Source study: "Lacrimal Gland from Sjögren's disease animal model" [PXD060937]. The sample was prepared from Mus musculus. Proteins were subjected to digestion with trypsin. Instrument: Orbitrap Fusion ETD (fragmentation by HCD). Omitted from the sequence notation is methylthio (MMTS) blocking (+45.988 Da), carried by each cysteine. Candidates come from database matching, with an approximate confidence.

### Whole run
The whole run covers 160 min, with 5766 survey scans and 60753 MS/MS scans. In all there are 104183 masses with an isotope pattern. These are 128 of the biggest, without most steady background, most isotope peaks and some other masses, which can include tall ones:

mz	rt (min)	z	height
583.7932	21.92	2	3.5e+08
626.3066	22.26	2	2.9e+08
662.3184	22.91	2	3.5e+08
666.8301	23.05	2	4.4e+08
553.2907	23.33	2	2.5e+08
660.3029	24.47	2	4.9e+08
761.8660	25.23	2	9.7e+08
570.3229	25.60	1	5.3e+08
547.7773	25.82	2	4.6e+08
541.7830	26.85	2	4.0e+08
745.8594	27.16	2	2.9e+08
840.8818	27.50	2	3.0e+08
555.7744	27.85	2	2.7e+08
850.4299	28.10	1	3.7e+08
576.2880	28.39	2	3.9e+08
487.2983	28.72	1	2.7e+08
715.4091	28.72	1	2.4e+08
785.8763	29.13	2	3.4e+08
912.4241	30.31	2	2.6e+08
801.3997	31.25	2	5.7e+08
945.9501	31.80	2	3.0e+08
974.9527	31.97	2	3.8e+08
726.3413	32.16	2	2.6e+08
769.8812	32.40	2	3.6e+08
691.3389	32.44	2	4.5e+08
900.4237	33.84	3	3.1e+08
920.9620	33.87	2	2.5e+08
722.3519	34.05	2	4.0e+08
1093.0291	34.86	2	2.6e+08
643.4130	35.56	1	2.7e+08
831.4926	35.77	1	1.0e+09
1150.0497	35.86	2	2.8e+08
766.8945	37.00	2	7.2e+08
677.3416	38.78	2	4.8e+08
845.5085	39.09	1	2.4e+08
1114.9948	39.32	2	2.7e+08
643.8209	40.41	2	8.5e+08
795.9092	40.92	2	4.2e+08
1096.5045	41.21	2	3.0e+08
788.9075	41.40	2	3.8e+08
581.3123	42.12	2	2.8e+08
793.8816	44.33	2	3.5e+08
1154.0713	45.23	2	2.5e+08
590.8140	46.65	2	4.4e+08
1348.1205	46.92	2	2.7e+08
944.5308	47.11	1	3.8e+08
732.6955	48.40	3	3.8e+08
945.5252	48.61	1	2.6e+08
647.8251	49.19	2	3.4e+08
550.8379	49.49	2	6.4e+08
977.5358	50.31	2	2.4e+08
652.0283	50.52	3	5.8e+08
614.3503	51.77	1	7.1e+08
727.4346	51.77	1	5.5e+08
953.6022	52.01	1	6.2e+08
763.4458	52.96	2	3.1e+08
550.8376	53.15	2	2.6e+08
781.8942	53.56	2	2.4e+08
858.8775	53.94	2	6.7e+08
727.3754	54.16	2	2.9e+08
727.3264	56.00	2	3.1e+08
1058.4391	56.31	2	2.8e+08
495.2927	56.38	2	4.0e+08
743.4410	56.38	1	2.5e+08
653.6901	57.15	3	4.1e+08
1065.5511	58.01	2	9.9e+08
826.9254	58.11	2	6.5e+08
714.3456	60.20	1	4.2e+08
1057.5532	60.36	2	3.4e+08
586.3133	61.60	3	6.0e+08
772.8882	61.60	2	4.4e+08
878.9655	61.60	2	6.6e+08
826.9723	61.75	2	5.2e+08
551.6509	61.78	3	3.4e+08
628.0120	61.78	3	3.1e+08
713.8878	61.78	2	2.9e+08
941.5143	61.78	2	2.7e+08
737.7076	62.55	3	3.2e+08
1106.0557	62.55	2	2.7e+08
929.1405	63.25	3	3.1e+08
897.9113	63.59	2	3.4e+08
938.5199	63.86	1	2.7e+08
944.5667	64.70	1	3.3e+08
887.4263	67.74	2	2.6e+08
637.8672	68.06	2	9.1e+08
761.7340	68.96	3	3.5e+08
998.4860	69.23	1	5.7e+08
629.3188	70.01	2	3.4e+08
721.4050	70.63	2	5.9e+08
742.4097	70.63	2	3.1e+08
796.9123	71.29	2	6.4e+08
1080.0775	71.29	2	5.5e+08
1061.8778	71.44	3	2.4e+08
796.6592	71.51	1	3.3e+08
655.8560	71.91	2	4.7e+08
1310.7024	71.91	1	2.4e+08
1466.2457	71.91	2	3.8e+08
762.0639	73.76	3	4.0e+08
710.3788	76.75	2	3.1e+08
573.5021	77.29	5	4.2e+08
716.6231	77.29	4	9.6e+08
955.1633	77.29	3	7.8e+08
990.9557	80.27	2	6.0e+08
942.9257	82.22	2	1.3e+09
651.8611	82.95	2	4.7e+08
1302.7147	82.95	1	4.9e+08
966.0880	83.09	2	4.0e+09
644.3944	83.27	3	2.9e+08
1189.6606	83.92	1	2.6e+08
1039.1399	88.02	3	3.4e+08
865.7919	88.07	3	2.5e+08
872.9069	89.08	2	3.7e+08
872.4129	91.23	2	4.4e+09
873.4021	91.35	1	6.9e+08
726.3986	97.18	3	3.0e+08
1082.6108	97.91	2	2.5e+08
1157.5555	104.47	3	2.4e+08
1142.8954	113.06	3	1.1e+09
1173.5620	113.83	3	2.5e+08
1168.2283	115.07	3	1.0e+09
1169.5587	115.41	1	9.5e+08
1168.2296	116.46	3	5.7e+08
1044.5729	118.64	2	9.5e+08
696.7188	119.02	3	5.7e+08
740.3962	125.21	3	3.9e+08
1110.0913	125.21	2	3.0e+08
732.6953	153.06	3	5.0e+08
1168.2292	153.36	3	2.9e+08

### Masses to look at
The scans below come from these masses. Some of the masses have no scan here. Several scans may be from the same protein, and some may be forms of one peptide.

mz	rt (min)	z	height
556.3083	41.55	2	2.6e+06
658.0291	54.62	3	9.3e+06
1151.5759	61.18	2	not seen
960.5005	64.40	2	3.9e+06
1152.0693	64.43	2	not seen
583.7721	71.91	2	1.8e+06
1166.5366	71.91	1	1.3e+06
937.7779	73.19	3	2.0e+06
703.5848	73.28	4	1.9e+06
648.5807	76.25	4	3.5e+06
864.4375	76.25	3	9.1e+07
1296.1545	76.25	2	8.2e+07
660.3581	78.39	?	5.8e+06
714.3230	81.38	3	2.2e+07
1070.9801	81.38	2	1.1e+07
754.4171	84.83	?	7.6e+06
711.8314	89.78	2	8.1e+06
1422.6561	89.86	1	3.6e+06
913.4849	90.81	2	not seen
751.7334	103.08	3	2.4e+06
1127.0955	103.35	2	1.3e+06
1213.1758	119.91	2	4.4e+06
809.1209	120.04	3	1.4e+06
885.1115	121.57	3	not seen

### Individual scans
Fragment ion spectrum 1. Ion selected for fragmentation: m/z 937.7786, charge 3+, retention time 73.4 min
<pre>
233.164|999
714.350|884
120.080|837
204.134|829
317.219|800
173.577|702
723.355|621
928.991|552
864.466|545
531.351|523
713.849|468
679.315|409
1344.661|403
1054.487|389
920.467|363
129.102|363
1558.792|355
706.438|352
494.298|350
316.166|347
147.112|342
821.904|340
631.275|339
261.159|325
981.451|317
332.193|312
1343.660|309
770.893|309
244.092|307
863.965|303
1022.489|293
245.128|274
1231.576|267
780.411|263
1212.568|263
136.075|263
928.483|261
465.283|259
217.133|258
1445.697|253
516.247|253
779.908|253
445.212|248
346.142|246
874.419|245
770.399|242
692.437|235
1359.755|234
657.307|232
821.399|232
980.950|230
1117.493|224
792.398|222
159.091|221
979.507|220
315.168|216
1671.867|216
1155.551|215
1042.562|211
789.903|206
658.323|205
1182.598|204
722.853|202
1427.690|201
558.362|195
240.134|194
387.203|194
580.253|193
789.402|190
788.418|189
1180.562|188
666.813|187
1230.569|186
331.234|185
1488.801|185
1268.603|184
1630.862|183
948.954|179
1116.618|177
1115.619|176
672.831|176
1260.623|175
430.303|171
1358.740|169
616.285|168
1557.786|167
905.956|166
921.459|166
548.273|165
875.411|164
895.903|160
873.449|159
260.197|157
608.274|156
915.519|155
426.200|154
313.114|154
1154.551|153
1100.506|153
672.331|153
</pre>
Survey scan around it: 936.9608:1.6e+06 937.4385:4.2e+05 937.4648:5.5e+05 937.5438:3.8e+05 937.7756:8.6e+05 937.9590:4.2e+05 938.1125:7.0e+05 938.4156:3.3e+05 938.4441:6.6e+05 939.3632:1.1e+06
Ions assigned:
| m/z | ion |
|---|---|
| 147.11 | y1+ +K |
| 204.13 | y2+ +G |
| 332.19 | y3+ +Q |
| 558.36 | y5+ +LI |
| 915.52 | y8+ +NKD |
| 1260.62 | y11+ +TED |
| 821.40 | y14++ +PHM(ox) |
| 895.90 | y15++ +C |
| 980.95 | y17++ +GL |
| 1054.49 | y18++ +F |
| 1154.55 | y20++ +SI |
| 261.16 | b2+ +FI |
| 129.10 | y1-H2O+ |
| 315.17 | y3-NH3+ |
| 789.40 | y14-CH4SO++ |
| 948.95 | y17-CH4SO++ |
| 1022.49 | y18-CH4SO++ |
| 1231.58 | b21-H2O++ |
| 233.16 | a2+ |
| 120.08 | F immonium |
| 789.90 | y14-CH4SO++ iso1 |
| 821.90 | y14++ iso1 |
| 981.45 | y17++ iso1 |
Likeliest peptide: FIQDSIFGLCPHM(ox)TEDNKDLIQGK
Assignment confidence: 99%
Protein: Protein disulfide-isomerase A3 (Pdia3, P27773)

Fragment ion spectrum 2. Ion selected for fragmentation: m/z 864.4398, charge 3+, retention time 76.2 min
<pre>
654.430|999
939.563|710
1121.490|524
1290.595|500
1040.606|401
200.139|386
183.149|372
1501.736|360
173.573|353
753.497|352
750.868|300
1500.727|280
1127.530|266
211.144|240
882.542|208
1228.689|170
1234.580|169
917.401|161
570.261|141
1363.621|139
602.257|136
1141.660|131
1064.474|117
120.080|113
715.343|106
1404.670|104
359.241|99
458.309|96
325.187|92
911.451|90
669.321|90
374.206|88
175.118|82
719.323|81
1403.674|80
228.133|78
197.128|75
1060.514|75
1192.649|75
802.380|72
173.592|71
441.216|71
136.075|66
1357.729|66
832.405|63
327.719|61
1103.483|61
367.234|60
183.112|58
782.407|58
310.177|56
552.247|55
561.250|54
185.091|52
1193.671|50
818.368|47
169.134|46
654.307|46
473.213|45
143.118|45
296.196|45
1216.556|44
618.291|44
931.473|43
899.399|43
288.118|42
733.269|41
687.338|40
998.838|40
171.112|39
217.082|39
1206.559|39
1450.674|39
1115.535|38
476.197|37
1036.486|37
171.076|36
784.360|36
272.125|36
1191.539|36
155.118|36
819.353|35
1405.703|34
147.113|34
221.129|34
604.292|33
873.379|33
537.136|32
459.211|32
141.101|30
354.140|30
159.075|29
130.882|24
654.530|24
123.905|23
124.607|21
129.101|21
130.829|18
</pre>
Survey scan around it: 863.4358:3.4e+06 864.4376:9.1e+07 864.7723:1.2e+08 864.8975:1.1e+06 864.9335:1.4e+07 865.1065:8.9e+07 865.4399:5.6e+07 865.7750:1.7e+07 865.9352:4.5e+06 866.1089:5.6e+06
Ions assigned:
| m/z | ion |
|---|---|
| 175.12 | y1+ +R |
| 359.24 | y3+ +AI |
| 458.31 | y4+ +V |
| 654.43 | y6+ +PV |
| 327.72 | y6++ |
| 753.50 | y7+ +V |
| 882.54 | y8+ +E |
| 939.56 | y9+ +G |
| 1040.61 | y10+ +T |
| 1141.66 | y11+ +T |
| 1228.69 | y12+ +S |
| 1357.73 | y13+ +E |
| 473.21 | b4+ |
| 602.26 | b5+ +E |
| 715.34 | b6+ +L |
| 802.38 | b7+ +S |
| 917.40 | b8+ +D |
| 1064.47 | b9+ +F |
| 1121.49 | b10+ +G |
| 561.25 | b10++ |
| 1234.58 | b11+ +L |
| 1363.62 | b12+ +E |
| 784.36 | b7-H2O+ |
| 899.40 | b8-H2O+ |
| 1103.48 | b10-H2O+ |
| 552.25 | b10-H2O++ |
| 1216.56 | b11-H2O+ |
| 221.13 | a2+ |
| 143.12 | GL-CO internal |
| 159.08 | TG internal |
| 169.13 | VP-CO internal |
| 171.11 | GL internal |
| 197.13 | VP internal |
| 217.08 | ES internal |
| 288.12 | TGE internal |
| 296.20 | VPV internal |
| 354.14 | SHE internal |
| 367.23 | PVVA internal |
| 120.08 | F immonium |
Likeliest peptide: TFSHELSDFGLESTTGEVPVVAIR
Assignment confidence: 99%
Protein: Protein disulfide-isomerase A3 (Pdia3, P27773)

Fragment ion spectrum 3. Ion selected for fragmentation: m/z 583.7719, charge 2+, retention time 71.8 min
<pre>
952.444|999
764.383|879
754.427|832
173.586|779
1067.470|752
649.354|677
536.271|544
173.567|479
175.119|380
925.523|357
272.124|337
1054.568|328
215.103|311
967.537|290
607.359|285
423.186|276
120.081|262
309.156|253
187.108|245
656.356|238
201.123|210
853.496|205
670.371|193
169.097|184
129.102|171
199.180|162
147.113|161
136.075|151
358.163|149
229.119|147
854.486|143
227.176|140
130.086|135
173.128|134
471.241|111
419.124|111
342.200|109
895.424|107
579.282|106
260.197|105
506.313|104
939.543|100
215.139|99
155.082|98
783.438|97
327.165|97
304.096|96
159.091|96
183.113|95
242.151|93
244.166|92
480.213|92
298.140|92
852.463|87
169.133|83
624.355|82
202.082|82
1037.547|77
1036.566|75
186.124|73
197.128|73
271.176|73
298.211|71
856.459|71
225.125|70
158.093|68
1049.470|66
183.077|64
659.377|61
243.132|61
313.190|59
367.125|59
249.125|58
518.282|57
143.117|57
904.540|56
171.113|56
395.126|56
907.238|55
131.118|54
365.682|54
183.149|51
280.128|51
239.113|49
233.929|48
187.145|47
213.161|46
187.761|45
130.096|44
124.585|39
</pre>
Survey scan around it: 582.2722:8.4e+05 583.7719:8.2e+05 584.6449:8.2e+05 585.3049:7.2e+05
Ions assigned:
| m/z | ion |
|---|---|
| 175.12 | y1+ +R |
| 423.19 | y3+ +CV |
| 536.27 | y4+ +L |
| 649.35 | y5+ +I |
| 764.38 | y6+ +D |
| 895.42 | y7+ +M |
| 952.44 | y8+ +G |
| 1067.47 | y9+ +D |
| 215.10 | b2+ +VD |
| 272.12 | b3+ +G |
| 158.09 | y1-NH3+ |
| 1049.47 | y9-H2O+ |
| 187.11 | a2+ |
| 304.10 | DGM internal |
| 419.12 | DGMD internal |
Likeliest peptide: VDGMDILCVR
Assignment confidence: 99%
Protein: Pyruvate dehydrogenase E1 component subunit alpha, somatic form, mitochondrial (Pdha1, P35486)

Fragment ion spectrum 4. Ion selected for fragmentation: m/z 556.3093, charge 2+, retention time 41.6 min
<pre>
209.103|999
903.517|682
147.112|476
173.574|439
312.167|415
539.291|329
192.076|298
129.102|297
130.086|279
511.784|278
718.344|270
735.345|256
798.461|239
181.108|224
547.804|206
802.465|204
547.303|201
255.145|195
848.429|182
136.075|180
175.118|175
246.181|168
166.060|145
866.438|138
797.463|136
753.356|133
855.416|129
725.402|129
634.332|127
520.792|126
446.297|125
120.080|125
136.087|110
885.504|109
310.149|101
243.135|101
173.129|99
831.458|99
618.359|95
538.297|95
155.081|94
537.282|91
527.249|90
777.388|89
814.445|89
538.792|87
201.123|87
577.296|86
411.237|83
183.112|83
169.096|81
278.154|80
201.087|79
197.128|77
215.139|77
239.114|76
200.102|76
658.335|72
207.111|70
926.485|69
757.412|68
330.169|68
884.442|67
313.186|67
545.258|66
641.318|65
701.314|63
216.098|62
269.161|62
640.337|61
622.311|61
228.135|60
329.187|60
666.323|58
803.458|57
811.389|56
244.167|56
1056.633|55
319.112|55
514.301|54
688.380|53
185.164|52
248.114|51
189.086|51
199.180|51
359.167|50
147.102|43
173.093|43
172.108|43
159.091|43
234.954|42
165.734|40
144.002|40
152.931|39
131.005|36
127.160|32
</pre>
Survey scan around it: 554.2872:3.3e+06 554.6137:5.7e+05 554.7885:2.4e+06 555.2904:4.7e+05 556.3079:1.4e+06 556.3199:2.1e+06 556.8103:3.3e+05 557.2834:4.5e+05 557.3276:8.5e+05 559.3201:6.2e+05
Ions assigned:
| m/z | ion |
|---|---|
| 147.11 | y1+ +K |
| 246.18 | y2+ +V |
| 446.30 | y4+ +SL |
| 802.47 | y7+ +NIE |
| 903.52 | y8+ +T |
| 520.79 | y9++ +H |
| 209.10 | b2+ +AH |
| 310.15 | b3+ +T |
| 537.28 | b5+ +NI |
| 666.32 | b6+ +E |
| 753.36 | b7+ +S |
| 866.44 | b8+ +L |
| 129.10 | y1-H2O+ |
| 130.09 | y1-NH3+ |
| 885.50 | y8-H2O+ |
| 511.78 | y9-H2O++ |
| 735.35 | b7-H2O+ |
| 848.43 | b8-H2O+ |
| 181.11 | a2+ |
| 547.30 | precursor-H2O++ |
| 547.80 | precursor-NH3++ |
| 330.17 | IES internal |
Likeliest peptide: AHTNIESLVK
Assignment confidence: 99%
Protein: Protein disulfide-isomerase A3 (Pdia3, P27773)

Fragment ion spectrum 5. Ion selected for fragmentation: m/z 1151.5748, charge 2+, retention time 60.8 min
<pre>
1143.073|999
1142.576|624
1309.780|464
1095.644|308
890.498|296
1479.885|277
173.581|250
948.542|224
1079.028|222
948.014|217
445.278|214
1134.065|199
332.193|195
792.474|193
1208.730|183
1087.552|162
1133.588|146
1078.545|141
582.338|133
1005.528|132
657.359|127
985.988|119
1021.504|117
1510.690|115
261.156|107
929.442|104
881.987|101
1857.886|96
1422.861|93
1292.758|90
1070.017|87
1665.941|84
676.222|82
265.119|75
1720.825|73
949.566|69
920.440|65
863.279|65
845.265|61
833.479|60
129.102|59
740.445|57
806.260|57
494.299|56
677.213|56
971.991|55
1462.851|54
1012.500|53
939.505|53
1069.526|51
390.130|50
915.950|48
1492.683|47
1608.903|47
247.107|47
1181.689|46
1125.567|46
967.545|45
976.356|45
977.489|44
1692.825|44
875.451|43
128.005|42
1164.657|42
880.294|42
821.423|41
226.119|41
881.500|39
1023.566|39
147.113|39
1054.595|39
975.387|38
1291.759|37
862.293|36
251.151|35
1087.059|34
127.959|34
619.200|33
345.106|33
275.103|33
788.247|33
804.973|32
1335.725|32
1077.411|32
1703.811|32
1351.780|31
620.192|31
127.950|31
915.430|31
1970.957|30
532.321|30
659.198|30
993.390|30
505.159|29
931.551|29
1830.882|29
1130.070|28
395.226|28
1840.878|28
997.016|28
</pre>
Ions assigned:
| m/z | ion |
|---|---|
| 147.11 | y1+ +K |
| 261.16 | y2+ +N |
| 332.19 | y3+ +A |
| 445.28 | y4+ +L |
| 582.34 | y5+ +H |
| 792.47 | y7+ +PL |
| 1095.64 | y9+ +FR |
| 1208.73 | y10+ +I |
| 1309.78 | y11+ +T |
| 1422.86 | y12+ +I |
| 1479.89 | y13+ +G |
| 740.45 | y13++ |
| 804.97 | y14++ +E |
| 1665.94 | y15+ +G |
| 833.48 | y15++ |
| 890.50 | y16++ +N |
| 948.01 | y17++ +D |
| 1005.53 | y18++ +D |
| 1087.06 | y19++ +Y |
| 880.29 | b8+ |
| 993.39 | b9+ +I |
| 1510.69 | b13+ |
| 1720.83 | b15+ +PL |
| 1857.89 | b16+ +H |
| 929.44 | b16++ |
| 1970.96 | b17+ +L |
| 985.99 | b17++ |
| 1021.50 | b18++ +A |
| 129.10 | y1-H2O+ |
| 931.55 | y8-NH3+ |
| 1291.76 | y11-H2O+ |
| 1292.76 | y11-NH3+ |
| 1462.85 | y13-NH3+ |
| 881.50 | y16-H2O++ |
| 881.99 | y16-NH3++ |
| 939.51 | y17-NH3++ |
| 997.02 | y18-NH3++ |
| 275.10 | b2-H2O+ |
| 390.13 | b3-H2O+ |
| 505.16 | b4-H2O+ |
| 619.20 | b5-H2O+ |
| 676.22 | b6-H2O+ |
| 677.21 | b6-NH3+ |
| 862.29 | b8-H2O+ |
| 863.28 | b8-NH3+ |
| 976.36 | b9-NH3+ |
| 1077.41 | b10-NH3+ |
| 1492.68 | b13-H2O+ |
| 1703.81 | b15-NH3+ |
| 920.44 | b16-H2O++ |
| 1012.50 | b18-H2O++ |
| 1069.53 | b19-H2O++ |
| 1070.02 | b19-NH3++ |
| 265.12 | a2+ |
| 1692.83 | a15+ |
| 1142.58 | precursor-H2O++ |
| 1143.07 | precursor-NH3++ |
| 251.15 | LH internal |
| 345.11 | DDN internal |
Likeliest peptide: EYDDNGEGITIFRPLHLANK
Assignment confidence: 99%
Protein: Protein disulfide-isomerase A3 (Pdia3, P27773)

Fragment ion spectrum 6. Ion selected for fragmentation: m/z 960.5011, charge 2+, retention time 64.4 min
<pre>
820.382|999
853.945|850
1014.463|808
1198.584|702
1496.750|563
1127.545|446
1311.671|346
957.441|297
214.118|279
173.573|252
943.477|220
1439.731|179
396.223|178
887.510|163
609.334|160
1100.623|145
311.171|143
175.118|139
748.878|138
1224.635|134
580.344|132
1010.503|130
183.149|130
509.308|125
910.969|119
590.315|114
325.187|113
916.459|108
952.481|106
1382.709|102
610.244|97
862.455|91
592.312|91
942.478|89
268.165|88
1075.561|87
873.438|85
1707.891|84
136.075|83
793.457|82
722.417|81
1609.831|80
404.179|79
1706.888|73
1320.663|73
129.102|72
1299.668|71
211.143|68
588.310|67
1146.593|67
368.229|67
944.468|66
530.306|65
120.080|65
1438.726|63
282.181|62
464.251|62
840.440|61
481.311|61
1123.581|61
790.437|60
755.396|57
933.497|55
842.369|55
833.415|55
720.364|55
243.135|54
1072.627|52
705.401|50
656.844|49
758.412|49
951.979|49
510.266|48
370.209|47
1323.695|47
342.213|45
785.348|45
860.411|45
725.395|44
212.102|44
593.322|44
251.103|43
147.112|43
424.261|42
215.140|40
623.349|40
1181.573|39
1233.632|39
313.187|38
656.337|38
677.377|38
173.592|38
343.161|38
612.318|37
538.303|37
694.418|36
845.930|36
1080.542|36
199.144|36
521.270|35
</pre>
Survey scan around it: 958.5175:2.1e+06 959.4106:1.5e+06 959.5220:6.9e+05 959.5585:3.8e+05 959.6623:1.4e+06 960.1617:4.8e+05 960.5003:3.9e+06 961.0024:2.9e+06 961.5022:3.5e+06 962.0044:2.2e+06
Ions assigned:
| m/z | ion |
|---|---|
| 175.12 | y1+ +R |
| 610.24 | y6+ |
| 820.38 | y8+ +PL |
| 957.44 | y9+ +H |
| 1014.46 | y10+ +G |
| 1127.55 | y11+ +L |
| 1198.58 | y12+ +A |
| 1311.67 | y13+ +I |
| 656.34 | y13++ |
| 1382.71 | y14+ +A |
| 1439.73 | y15+ +G |
| 720.36 | y15++ |
| 1496.75 | y16+ +G |
| 748.88 | y16++ |
| 1609.83 | y17+ +L |
| 1706.89 | y18+ +P |
| 853.95 | y18++ |
| 910.97 | y19++ +N |
| 214.12 | b2+ +VN |
| 311.17 | b3+ +P |
| 424.26 | b4+ +L |
| 538.30 | b6+ +GG |
| 609.33 | b7+ +A |
| 722.42 | b8+ +I |
| 793.46 | b9+ +A |
| 1100.62 | b12+ +LGH |
| 873.44 | b19++ |
| 464.25 | b5-NH3+ |
| 521.27 | b6-NH3+ |
| 592.31 | b7-NH3+ |
| 1072.63 | a12+ |
| 183.15 | PL-CO internal |
| 211.14 | PL internal |
| 212.10 | NP internal |
| 268.17 | PLG internal |
| 313.19 | GAIA internal |
| 325.19 | NPL internal |
| 396.22 | PLGGA internal |
| 509.31 | PLGGAI internal |
| 656.84 | y13++ iso1 |
| 1707.89 | y18+ iso1 |
Likeliest peptide: VNPLGGAIALGHPLGCTGAR
Assignment confidence: 99%
Protein: 3-ketoacyl-CoA thiolase A, peroxisomal (Acaa1a, Q921H8) (or a close relative)

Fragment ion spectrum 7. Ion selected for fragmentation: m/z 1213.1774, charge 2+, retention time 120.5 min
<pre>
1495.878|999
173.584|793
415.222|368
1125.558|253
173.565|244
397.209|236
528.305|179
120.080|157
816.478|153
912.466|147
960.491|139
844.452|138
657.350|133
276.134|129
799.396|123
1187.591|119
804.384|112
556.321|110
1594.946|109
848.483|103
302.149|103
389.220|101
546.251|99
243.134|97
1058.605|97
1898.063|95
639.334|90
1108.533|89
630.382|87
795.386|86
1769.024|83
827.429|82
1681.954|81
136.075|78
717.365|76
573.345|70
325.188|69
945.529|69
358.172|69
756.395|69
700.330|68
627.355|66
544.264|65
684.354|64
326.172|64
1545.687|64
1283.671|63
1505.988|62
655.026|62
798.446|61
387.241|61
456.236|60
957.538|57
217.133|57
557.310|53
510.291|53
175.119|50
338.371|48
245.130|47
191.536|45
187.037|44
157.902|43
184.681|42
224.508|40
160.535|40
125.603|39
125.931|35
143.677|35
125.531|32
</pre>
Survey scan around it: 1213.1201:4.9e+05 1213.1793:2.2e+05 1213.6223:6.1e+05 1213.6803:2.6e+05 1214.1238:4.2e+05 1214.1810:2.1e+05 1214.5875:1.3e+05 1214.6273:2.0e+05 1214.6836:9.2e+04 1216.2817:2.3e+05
Ions assigned:
| m/z | ion |
|---|---|
| 630.38 | y5+ |
| 816.48 | y7+ +SV |
| 945.53 | y8+ +E |
| 1058.61 | y9+ +L |
| 1495.88 | y13+ |
| 1594.95 | y14+ +V |
| 1681.95 | y15+ +S |
| 1769.02 | y16+ +S |
| 1898.06 | y17+ +E |
| 243.13 | b2+ +EI |
| 415.22 | b4+ +TA |
| 528.31 | b5+ +I |
| 657.35 | b6+ +E |
| 326.17 | b3-H2O+ |
| 397.21 | b4-H2O+ |
| 510.29 | b5-H2O+ |
| 639.33 | b6-H2O+ |
| 912.47 | b9-H2O+ |
| 325.19 | PVQ internal |
Likeliest peptide: EITAIESSVPVQLLESVLQELK
Assignment confidence: 99%
Protein: Nuclear pore complex protein Nup155 (Nup155, Q99P88)

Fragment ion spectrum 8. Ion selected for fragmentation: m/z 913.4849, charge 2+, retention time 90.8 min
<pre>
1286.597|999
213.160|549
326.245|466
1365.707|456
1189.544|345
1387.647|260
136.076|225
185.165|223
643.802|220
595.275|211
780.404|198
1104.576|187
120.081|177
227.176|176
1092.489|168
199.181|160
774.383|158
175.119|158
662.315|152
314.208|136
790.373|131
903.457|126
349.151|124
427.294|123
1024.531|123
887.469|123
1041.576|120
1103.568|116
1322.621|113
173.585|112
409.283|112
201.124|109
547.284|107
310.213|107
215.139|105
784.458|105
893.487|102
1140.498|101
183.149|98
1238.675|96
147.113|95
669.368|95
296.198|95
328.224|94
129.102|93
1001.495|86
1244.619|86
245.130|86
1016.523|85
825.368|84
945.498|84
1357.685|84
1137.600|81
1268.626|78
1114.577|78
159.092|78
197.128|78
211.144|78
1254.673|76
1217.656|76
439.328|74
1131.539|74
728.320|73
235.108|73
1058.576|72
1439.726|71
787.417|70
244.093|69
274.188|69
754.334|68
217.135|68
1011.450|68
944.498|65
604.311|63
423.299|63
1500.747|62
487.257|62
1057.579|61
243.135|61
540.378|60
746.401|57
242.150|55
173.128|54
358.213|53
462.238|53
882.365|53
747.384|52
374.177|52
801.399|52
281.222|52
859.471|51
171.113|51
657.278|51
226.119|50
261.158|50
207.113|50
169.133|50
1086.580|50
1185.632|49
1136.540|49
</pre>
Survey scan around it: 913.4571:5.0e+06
Ions assigned:
| m/z | ion |
|---|---|
| 147.11 | y1+ +K |
| 462.24 | y3+ +WE |
| 604.31 | y5+ +AA |
| 1092.49 | y9+ |
| 1189.54 | y10+ +P |
| 595.28 | y10++ |
| 1286.60 | y11+ +P |
| 643.80 | y11++ |
| 1387.65 | y12+ +T |
| 213.16 | b2+ +VI |
| 326.25 | b3+ +L |
| 439.33 | b4+ +I |
| 540.38 | b5+ +T |
| 129.10 | y1-H2O+ |
| 185.17 | a2+ |
| 310.21 | LIT-H2O internal |
| 328.22 | LIT internal |
| 657.28 | PPLCEA internal |
| 159.09 | W immonium |
Likeliest peptide: VILITPPPLCEAAWEK
Assignment confidence: 99%
Protein: Isoamyl acetate-hydrolyzing esterase 1 homolog (Iah1, Q9DB29)

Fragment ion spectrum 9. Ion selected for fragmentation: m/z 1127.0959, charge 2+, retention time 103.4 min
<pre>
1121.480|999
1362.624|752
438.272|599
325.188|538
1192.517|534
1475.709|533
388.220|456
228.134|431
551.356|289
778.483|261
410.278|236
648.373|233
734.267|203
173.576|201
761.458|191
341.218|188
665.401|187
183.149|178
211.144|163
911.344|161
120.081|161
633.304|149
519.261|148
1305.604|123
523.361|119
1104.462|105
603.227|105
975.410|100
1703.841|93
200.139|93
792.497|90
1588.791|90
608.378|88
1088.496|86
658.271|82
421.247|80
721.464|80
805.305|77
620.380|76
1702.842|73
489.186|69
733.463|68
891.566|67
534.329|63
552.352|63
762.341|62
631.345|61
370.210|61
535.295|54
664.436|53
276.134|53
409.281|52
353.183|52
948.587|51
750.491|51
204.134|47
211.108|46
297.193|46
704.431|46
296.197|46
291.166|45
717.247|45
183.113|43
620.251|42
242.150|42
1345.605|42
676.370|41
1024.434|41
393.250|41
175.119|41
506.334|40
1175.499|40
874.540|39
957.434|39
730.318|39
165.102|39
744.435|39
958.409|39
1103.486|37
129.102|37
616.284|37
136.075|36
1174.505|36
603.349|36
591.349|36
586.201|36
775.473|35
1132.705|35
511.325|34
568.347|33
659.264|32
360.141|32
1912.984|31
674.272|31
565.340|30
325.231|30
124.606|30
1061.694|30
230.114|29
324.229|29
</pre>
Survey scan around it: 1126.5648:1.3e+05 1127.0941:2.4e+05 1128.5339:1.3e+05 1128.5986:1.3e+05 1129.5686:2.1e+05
Ions assigned:
| m/z | ion |
|---|---|
| 204.13 | y2+ +GK |
| 291.17 | y3+ +S |
| 388.22 | y4+ +P |
| 519.26 | y5+ +M |
| 633.30 | y6+ +N |
| 762.34 | y7+ +E |
| 911.34 | y8+ +C |
| 1024.43 | y9+ +L |
| 1121.48 | y10+ +P |
| 1192.52 | y11+ +A |
| 1305.60 | y12+ +L |
| 1362.62 | y13+ +G |
| 1475.71 | y14+ +I |
| 1588.79 | y15+ +I |
| 1702.84 | y16+ +N |
| 1912.98 | y18+ +PI |
| 228.13 | b2+ +LN |
| 341.22 | b3+ +L |
| 438.27 | b4+ +P |
| 551.36 | b5+ +I |
| 665.40 | b6+ +N |
| 778.48 | b7+ +I |
| 891.57 | b8+ +I |
| 948.59 | b9+ +G |
| 1132.71 | b11+ +LA |
| 129.10 | y1-H2O+ |
| 370.21 | y4-H2O+ |
| 1104.46 | y10-NH3+ |
| 1174.51 | y11-H2O+ |
| 1175.50 | y11-NH3+ |
| 1345.61 | y13-NH3+ |
| 211.11 | b2-NH3+ |
| 421.25 | b4-NH3+ |
| 534.33 | b5-NH3+ |
| 648.37 | b6-NH3+ |
| 761.46 | b7-NH3+ |
| 874.54 | b8-NH3+ |
| 200.14 | a2+ |
| 410.28 | a4+ |
| 523.36 | a5+ |
| 750.49 | a7+ |
| 183.15 | LP-CO internal |
| 211.14 | LP internal |
| 242.15 | GLA internal |
| 324.23 | LPI internal |
| 325.19 | NLP internal |
| 360.14 | PLC internal |
| 489.19 | PLCE internal |
| 603.23 | PLCEN internal |
| 608.38 | PINIIG internal |
| 734.27 | PLCENM internal |
| 1703.84 | y16+ iso1 |
Likeliest peptide: LNLPINIIGLAPLCENMPSGK
Assignment confidence: 99%
Protein: Cytosol aminopeptidase (Lap3, Q9CPY7)

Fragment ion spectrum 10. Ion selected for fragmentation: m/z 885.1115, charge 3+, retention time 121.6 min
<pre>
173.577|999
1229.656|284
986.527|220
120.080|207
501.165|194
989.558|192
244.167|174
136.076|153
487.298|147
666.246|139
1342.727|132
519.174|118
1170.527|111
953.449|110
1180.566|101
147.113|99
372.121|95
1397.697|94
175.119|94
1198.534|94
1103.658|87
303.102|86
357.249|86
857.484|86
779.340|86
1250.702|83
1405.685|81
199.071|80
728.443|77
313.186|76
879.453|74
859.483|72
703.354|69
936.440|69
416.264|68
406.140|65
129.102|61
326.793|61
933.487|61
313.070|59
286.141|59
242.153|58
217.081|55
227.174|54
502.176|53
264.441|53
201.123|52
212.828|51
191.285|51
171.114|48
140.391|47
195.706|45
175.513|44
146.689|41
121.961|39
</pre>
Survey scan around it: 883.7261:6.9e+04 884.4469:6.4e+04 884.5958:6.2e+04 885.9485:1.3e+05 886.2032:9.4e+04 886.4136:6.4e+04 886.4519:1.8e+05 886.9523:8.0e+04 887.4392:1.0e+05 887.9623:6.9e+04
Ions assigned:
| m/z | ion |
|---|---|
| 175.12 | y1+ +R |
| 416.26 | y3+ +QL |
| 487.30 | y4+ +A |
| 728.44 | y6+ +QL |
| 857.48 | y7+ +E |
| 986.53 | y8+ +E |
| 1229.66 | y11+ +GSV |
| 1342.73 | y12+ +I |
| 313.07 | b2+ +YC |
| 313.19 | QLA internal |
| 136.08 | Y immonium |
Likeliest peptide: YCMQLSQIQGLIGSVEEQLAQLR
Assignment confidence: 90%
Protein: Keratin, type I cytoskeletal 16 (KRT16, P08779, Homo sapiens) (or a close relative), a common contaminant

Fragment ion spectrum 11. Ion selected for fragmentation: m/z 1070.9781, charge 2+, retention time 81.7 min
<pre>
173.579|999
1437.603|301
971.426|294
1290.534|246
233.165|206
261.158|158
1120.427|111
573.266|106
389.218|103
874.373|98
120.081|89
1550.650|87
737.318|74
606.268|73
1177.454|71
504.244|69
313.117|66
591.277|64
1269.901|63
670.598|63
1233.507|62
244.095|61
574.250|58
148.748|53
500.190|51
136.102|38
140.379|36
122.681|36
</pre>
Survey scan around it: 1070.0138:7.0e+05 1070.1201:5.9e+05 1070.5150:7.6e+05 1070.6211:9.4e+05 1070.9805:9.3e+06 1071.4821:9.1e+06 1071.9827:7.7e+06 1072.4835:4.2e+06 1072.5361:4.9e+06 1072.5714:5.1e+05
Ions assigned:
| m/z | ion |
|---|---|
| 606.27 | y5+ |
| 737.32 | y6+ +M |
| 874.37 | y7+ +H |
| 971.43 | y8+ +P |
| 1120.43 | y9+ +C |
| 1233.51 | y10+ +L |
| 1290.53 | y11+ +G |
| 1437.60 | y12+ +F |
| 1550.65 | y13+ +I |
| 261.16 | b2+ +FI |
| 389.22 | b3+ +Q |
| 504.24 | b4+ +D |
| 591.28 | b5+ +S |
| 573.27 | b5-H2O+ |
| 574.25 | b5-NH3+ |
| 233.17 | a2+ |
| 244.10 | QD internal |
| 120.08 | F immonium |
Likeliest peptide: FIQDSIFGLCPHMTEDNK
Assignment confidence: 99%
Protein: Protein disulfide-isomerase A3 (Pdia3, P27773)

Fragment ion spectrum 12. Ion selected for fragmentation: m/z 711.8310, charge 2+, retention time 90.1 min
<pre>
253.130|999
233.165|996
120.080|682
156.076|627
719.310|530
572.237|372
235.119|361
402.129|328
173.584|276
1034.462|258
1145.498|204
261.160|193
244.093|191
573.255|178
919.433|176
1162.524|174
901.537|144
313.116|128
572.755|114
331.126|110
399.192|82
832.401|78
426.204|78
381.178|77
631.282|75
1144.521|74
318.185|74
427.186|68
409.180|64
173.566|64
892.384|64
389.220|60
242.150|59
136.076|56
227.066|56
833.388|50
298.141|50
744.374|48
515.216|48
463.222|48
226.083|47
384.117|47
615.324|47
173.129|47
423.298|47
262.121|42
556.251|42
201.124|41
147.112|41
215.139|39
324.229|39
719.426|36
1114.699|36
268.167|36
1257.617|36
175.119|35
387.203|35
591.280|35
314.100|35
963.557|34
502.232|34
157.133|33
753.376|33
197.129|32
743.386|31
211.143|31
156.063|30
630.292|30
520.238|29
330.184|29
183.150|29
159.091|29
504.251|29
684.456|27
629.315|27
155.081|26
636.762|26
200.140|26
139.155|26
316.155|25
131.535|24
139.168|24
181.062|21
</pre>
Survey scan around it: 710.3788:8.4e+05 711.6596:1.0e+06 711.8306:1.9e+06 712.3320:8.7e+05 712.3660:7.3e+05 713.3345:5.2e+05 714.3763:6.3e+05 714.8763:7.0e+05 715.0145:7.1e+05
Against scan 11, the neutral mass is about 718.29 Da lighter. Recurring here: scan 11's b2+, b3+, b4+ and b5+. Moved by the same mass: scan 11's y7+ to 156.08 (y1+ here), y8+ to 253.13 (y2+ here), y9+ to 402.13 (y3+ here), y10+ to 515.22 (y4+ here), y11+ to 572.24 (y5+ here).
Ions assigned:
| m/z | ion |
|---|---|
| 156.08 | y1+ +H |
| 253.13 | y2+ +P |
| 402.13 | y3+ +C |
| 515.22 | y4+ +L |
| 572.24 | y5+ +G |
| 719.31 | y6+ +F |
| 832.40 | y7+ +I |
| 919.43 | y8+ +S |
| 1034.46 | y9+ +D |
| 1162.52 | y10+ +Q |
| 261.16 | b2+ +FI |
| 389.22 | b3+ +Q |
| 504.25 | b4+ +D |
| 591.28 | b5+ +S |
| 235.12 | y2-H2O+ |
| 384.12 | y3-H2O+ |
| 1144.52 | y10-H2O+ |
| 1145.50 | y10-NH3+ |
| 572.76 | y10-H2O++ |
| 573.26 | y10-NH3++ |
| 233.17 | a2+ |
| 173.13 | SI-CO internal |
| 201.12 | SI internal |
| 242.15 | IQ internal |
| 244.09 | QD internal |
| 298.14 | DSI-H2O internal |
| 313.12 | QDS-H2O internal |
| 316.16 | DSI internal |
| 318.19 | IFG internal |
| 331.13 | QDS internal |
| 463.22 | DSIF internal |
| 120.08 | F immonium |
Likeliest peptide: FIQDSIFGLCPH
Assignment confidence: 99%
Protein: Protein disulfide-isomerase A3 (Pdia3, P27773)

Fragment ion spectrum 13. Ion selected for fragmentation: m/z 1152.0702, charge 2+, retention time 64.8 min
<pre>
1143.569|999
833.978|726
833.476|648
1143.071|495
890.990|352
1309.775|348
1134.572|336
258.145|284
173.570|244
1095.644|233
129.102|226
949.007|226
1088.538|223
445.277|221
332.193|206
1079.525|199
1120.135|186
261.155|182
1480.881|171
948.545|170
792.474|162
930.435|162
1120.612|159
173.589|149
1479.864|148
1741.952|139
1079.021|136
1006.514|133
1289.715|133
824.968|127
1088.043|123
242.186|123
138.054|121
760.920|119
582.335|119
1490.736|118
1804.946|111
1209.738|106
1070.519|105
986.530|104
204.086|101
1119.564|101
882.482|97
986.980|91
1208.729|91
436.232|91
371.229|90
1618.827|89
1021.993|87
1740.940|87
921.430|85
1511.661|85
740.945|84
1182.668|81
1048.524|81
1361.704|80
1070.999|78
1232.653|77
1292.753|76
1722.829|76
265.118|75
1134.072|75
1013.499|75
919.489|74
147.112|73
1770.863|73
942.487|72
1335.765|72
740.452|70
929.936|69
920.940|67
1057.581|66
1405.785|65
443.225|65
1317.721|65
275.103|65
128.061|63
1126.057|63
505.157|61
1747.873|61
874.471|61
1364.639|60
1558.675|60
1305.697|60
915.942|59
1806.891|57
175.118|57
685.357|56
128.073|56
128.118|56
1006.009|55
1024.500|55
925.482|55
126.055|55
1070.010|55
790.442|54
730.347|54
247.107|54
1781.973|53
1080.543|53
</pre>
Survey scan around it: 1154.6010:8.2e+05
Relative to scan 5, this peptide measures about 0.99 Da heavier. Recurring here: scan 5's y5+, y7+, y9+, y10+, y11+, y13+, y13++ and y15++. Shifted by that mass, divided by the ion's charge: that scan's b13+ to 1511.66, b16++ to 929.94, b18++ to 1021.99, y16++ to 890.99, y18++ to 1006.01.
Ions assigned:
| m/z | ion |
|---|---|
| 147.11 | y1+ +K |
| 261.16 | y2+ +N |
| 332.19 | y3+ +A |
| 445.28 | y4+ +L |
| 582.34 | y5+ +H |
| 792.47 | y7+ +PL |
| 1095.64 | y9+ +FR |
| 1208.73 | y10+ +I |
| 1309.78 | y11+ +T |
| 1479.86 | y13+ +GI |
| 740.45 | y13++ |
| 833.48 | y15++ +GE |
| 890.99 | y16++ +N(deam) |
| 1006.01 | y18++ +DD |
| 1511.66 | b13+ |
| 929.94 | b16++ +PLH |
| 1021.99 | b18++ +LA |
| 1079.02 | b19++ +N |
| 129.10 | y1-H2O+ |
| 1292.75 | y11-NH3+ |
| 824.97 | y15-NH3++ |
| 882.48 | y16-NH3++ |
| 275.10 | b2-H2O+ |
| 505.16 | b4-H2O+ |
| 920.94 | b16-H2O++ |
| 921.43 | b16-NH3++ |
| 1070.01 | b19-H2O++ |
| 265.12 | a2+ |
| 1143.07 | precursor-H2O++ |
| 1143.57 | precursor-NH3++ |
| 436.23 | HLAN internal |
| 833.98 | y15++ iso1 |
| 1070.52 | b19-H2O++ iso1 |
| 1079.53 | b19++ iso1 |
| 1209.74 | y10+ iso1 |
Likeliest peptide: EYDDN(deam)GEGITIFRPLHLANK
Assignment confidence: 98%
Protein: Protein disulfide-isomerase A3 (Pdia3, P27773)

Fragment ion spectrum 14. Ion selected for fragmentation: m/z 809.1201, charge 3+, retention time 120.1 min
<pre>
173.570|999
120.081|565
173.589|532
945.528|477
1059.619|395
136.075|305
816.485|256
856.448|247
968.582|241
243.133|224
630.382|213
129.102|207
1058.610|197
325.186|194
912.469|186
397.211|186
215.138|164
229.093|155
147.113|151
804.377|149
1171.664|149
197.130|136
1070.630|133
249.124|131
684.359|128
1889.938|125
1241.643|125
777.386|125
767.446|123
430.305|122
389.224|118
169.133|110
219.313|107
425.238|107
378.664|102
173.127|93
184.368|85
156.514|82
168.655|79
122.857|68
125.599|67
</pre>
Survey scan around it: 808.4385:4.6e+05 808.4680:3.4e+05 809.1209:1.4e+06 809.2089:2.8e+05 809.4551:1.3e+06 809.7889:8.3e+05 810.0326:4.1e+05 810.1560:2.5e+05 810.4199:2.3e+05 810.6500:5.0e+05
The same neutral mass as scan 7, at another charge and at about the same time. Shared peaks include scan 7's b2+, y5+, y7+, y8+ and y9+.
Ions assigned:
| m/z | ion |
|---|---|
| 147.11 | y1+ +K |
| 630.38 | y5+ |
| 816.49 | y7+ +SV |
| 945.53 | y8+ +E |
| 1058.61 | y9+ +L |
| 243.13 | b2+ +EI |
| 129.10 | y1-H2O+ |
| 397.21 | b4-H2O+ |
| 912.47 | b9-H2O+ |
| 215.14 | a2+ |
| 325.19 | PVQ internal |
Likeliest peptide: EITAIESSVPVQLLESVLQELK
Assignment confidence: 90%
Protein: Nuclear pore complex protein Nup155 (Nup155, Q99P88)

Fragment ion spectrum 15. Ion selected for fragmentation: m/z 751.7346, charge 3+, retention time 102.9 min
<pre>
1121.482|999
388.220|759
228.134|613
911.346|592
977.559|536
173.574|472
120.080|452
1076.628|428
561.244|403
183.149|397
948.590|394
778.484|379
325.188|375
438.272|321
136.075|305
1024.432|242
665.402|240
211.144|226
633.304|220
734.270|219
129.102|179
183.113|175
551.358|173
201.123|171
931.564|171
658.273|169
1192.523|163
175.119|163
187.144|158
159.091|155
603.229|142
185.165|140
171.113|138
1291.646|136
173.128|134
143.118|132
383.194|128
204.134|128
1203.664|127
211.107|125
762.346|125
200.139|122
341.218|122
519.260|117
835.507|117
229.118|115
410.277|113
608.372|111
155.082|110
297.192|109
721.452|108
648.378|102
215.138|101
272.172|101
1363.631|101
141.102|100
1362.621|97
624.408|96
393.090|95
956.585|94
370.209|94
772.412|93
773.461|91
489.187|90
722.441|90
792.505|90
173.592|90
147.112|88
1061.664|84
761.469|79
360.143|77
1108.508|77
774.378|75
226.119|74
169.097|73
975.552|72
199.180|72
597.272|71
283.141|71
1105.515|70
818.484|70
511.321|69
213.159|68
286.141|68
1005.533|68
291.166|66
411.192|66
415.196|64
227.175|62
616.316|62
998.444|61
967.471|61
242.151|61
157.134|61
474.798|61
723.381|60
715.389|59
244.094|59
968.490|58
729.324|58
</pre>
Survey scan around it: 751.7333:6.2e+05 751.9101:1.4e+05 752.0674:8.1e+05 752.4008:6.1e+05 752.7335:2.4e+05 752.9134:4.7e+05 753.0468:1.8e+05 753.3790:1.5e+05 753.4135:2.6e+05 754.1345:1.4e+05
The same neutral mass as scan 9, in a different charge state and at about the same time. Recurring here: scan 9's y5+, y6+, y7+, y8+, y9+, y10+, y11+ and y13+.
Ions assigned:
| m/z | ion |
|---|---|
| 147.11 | y1+ +K |
| 204.13 | y2+ +G |
| 291.17 | y3+ +S |
| 388.22 | y4+ +P |
| 519.26 | y5+ +M |
| 633.30 | y6+ +N |
| 762.35 | y7+ +E |
| 911.35 | y8+ +C |
| 1024.43 | y9+ +L |
| 1121.48 | y10+ +P |
| 561.24 | y10++ |
| 1192.52 | y11+ +A |
| 1362.62 | y13+ +GL |
| 228.13 | b2+ +LN |
| 341.22 | b3+ +L |
| 438.27 | b4+ +P |
| 551.36 | b5+ +I |
| 665.40 | b6+ +N |
| 778.48 | b7+ +I |
| 948.59 | b9+ +IG |
| 1061.66 | b10+ +L |
| 129.10 | y1-H2O+ |
| 370.21 | y4-H2O+ |
| 211.11 | b2-NH3+ |
| 648.38 | b6-NH3+ |
| 761.47 | b7-NH3+ |
| 931.56 | b9-NH3+ |
| 200.14 | a2+ |
| 410.28 | a4+ |
| 141.10 | AP-CO internal |
| 143.12 | IG-CO internal |
| 169.10 | AP internal |
| 171.11 | IG internal |
| 183.15 | LP-CO internal |
| 199.18 | II-CO internal |
| 211.14 | LP internal |
| 227.18 | II internal |
| 242.15 | GLA internal |
| 244.09 | EN internal |
| 325.19 | NLP internal |
| 360.14 | PLC internal |
| 393.09 | CEN internal |
| 489.19 | PLCE internal |
| 603.23 | PLCEN internal |
| 734.27 | PLCENM internal |
| 1363.63 | y13+ iso1 |
Likeliest peptide: LNLPINIIGLAPLCENMPSGK
Assignment confidence: 99%
Protein: Cytosol aminopeptidase (Lap3, Q9CPY7)

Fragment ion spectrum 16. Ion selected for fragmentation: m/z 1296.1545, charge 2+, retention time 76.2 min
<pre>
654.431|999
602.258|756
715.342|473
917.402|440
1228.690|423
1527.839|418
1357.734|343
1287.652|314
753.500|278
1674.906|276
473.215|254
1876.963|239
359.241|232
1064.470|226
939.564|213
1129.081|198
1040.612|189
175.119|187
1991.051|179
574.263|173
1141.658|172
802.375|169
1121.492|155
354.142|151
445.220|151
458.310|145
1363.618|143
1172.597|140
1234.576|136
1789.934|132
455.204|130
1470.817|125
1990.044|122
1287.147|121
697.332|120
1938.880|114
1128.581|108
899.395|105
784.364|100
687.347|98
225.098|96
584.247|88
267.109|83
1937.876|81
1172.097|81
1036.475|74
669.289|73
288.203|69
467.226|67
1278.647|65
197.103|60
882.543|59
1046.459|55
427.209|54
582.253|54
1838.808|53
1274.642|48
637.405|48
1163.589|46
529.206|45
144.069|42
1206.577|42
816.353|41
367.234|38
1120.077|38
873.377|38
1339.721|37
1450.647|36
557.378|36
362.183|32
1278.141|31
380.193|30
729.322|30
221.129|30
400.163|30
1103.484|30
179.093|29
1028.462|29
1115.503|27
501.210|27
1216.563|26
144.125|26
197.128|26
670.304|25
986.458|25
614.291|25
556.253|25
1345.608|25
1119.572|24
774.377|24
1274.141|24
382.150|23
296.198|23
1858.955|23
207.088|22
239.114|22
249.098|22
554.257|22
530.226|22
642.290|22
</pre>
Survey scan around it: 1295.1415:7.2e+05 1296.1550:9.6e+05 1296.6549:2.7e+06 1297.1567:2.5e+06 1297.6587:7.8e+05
Same neutral mass as scan 2, in a different charge state and at about the same time. The peaks in common include that scan's y6+, y7+, y8+, y9+, y10+, y11+, y12+ and y13+.
Ions assigned:
| m/z | ion |
|---|---|
| 175.12 | y1+ +R |
| 288.20 | y2+ +I |
| 359.24 | y3+ +A |
| 458.31 | y4+ +V |
| 557.38 | y5+ +V |
| 654.43 | y6+ +P |
| 753.50 | y7+ +V |
| 882.54 | y8+ +E |
| 939.56 | y9+ +G |
| 1040.61 | y10+ +T |
| 1141.66 | y11+ +T |
| 1228.69 | y12+ +S |
| 1357.73 | y13+ +E |
| 1470.82 | y14+ +L |
| 1527.84 | y15+ +G |
| 1674.91 | y16+ +F |
| 1789.93 | y17+ +D |
| 1876.96 | y18+ +S |
| 1990.04 | y19+ +L |
| 1128.58 | y21++ +HE |
| 1172.10 | y22++ +S |
| 473.22 | b4+ |
| 602.26 | b5+ +E |
| 715.34 | b6+ +L |
| 802.38 | b7+ +S |
| 917.40 | b8+ +D |
| 1064.47 | b9+ +F |
| 1121.49 | b10+ +G |
| 1234.58 | b11+ +L |
| 1363.62 | b12+ +E |
| 1450.65 | b13+ +S |
| 1838.81 | b17+ |
| 1937.88 | b18+ +V |
| 637.41 | y6-NH3+ |
| 1339.72 | y13-H2O+ |
| 1858.96 | y18-H2O+ |
| 1119.57 | y21-H2O++ |
| 1120.08 | y21-NH3++ |
| 1163.59 | y22-NH3++ |
| 455.20 | b4-H2O+ |
| 584.25 | b5-H2O+ |
| 697.33 | b6-H2O+ |
| 784.36 | b7-H2O+ |
| 899.40 | b8-H2O+ |
| 1046.46 | b9-H2O+ |
| 1103.48 | b10-H2O+ |
| 1216.56 | b11-H2O+ |
| 1345.61 | b12-H2O+ |
| 221.13 | a2+ |
| 445.22 | a4+ |
| 574.26 | a5+ |
| 687.35 | a6+ |
| 774.38 | a7+ |
| 1036.48 | a9+ |
| 1206.58 | a11+ |
| 1287.15 | precursor-H2O++ |
| 1287.65 | precursor-NH3++ |
| 197.10 | SH-CO internal |
| 197.13 | VP internal |
| 207.09 | SH-H2O internal |
| 225.10 | SH internal |
| 239.11 | HE-CO internal |
| 249.10 | HE-H2O internal |
| 267.11 | HE internal |
| 296.20 | VPV internal |
| 354.14 | SHE internal |
| 362.18 | HEL-H2O internal |
| 367.23 | PVVA internal |
| 380.19 | HEL internal |
| 467.23 | SHEL internal |
| 501.21 | FSHE internal |
| 1129.08 | y21++ iso1 |
| 1172.60 | y22++ iso1 |
| 1938.88 | b18+ iso1 |
| 1991.05 | y19+ iso1 |
Likeliest peptide: TFSHELSDFGLESTTGEVPVVAIR
Assignment confidence: 99%
Protein: Protein disulfide-isomerase A3 (Pdia3, P27773)

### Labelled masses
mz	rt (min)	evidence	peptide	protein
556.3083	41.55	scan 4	AHTNIESLVK	Pdia3
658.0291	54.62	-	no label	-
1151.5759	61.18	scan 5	EYDDNGEGITIFRPLHLANK	Pdia3
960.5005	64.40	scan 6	VNPLGGAIALGHPLGCTGAR	Acaa1a (or a close relative)
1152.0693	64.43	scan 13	EYDDN(deam)GEGITIFRPLHLANK	Pdia3
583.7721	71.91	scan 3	VDGMDILCVR	Pdha1
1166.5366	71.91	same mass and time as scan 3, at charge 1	VDGMDILCVR	Pdha1
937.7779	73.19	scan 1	FIQDSIFGLCPHM(ox)TEDNKDLIQGK	Pdia3
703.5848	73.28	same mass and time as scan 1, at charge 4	FIQDSIFGLCPHM(ox)TEDNKDLIQGK	Pdia3
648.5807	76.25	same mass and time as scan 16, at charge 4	TFSHELSDFGLESTTGEVPVVAIR	Pdia3
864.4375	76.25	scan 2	TFSHELSDFGLESTTGEVPVVAIR	Pdia3
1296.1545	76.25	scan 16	TFSHELSDFGLESTTGEVPVVAIR	Pdia3
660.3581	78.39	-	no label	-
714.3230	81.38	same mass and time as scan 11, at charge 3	FIQDSIFGLCPHMTEDNK	Pdia3
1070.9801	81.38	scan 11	FIQDSIFGLCPHMTEDNK	Pdia3
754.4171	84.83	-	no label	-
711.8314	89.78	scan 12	FIQDSIFGLCPH	Pdia3
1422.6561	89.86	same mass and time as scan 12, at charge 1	FIQDSIFGLCPH	Pdia3
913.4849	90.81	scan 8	VILITPPPLCEAAWEK	Iah1
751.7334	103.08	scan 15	LNLPINIIGLAPLCENMPSGK	Lap3
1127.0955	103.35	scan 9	LNLPINIIGLAPLCENMPSGK	Lap3
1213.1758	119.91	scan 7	EITAIESSVPVQLLESVLQELK	Nup155
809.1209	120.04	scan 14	EITAIESSVPVQLLESVLQELK	Nup155
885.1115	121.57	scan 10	YCMQLSQIQGLIGSVEEQLAQLR	KRT16 of Homo sapiens (or a close relative), a contaminant

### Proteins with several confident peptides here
- Scans 1, 2, 4, 5, 11, 12, 13 and 16: 6 peptides of Protein disulfide-isomerase A3 (Pdia3, P27773). These scans cover residues 185-214, 235-258 and 306-329 of its 505 residues.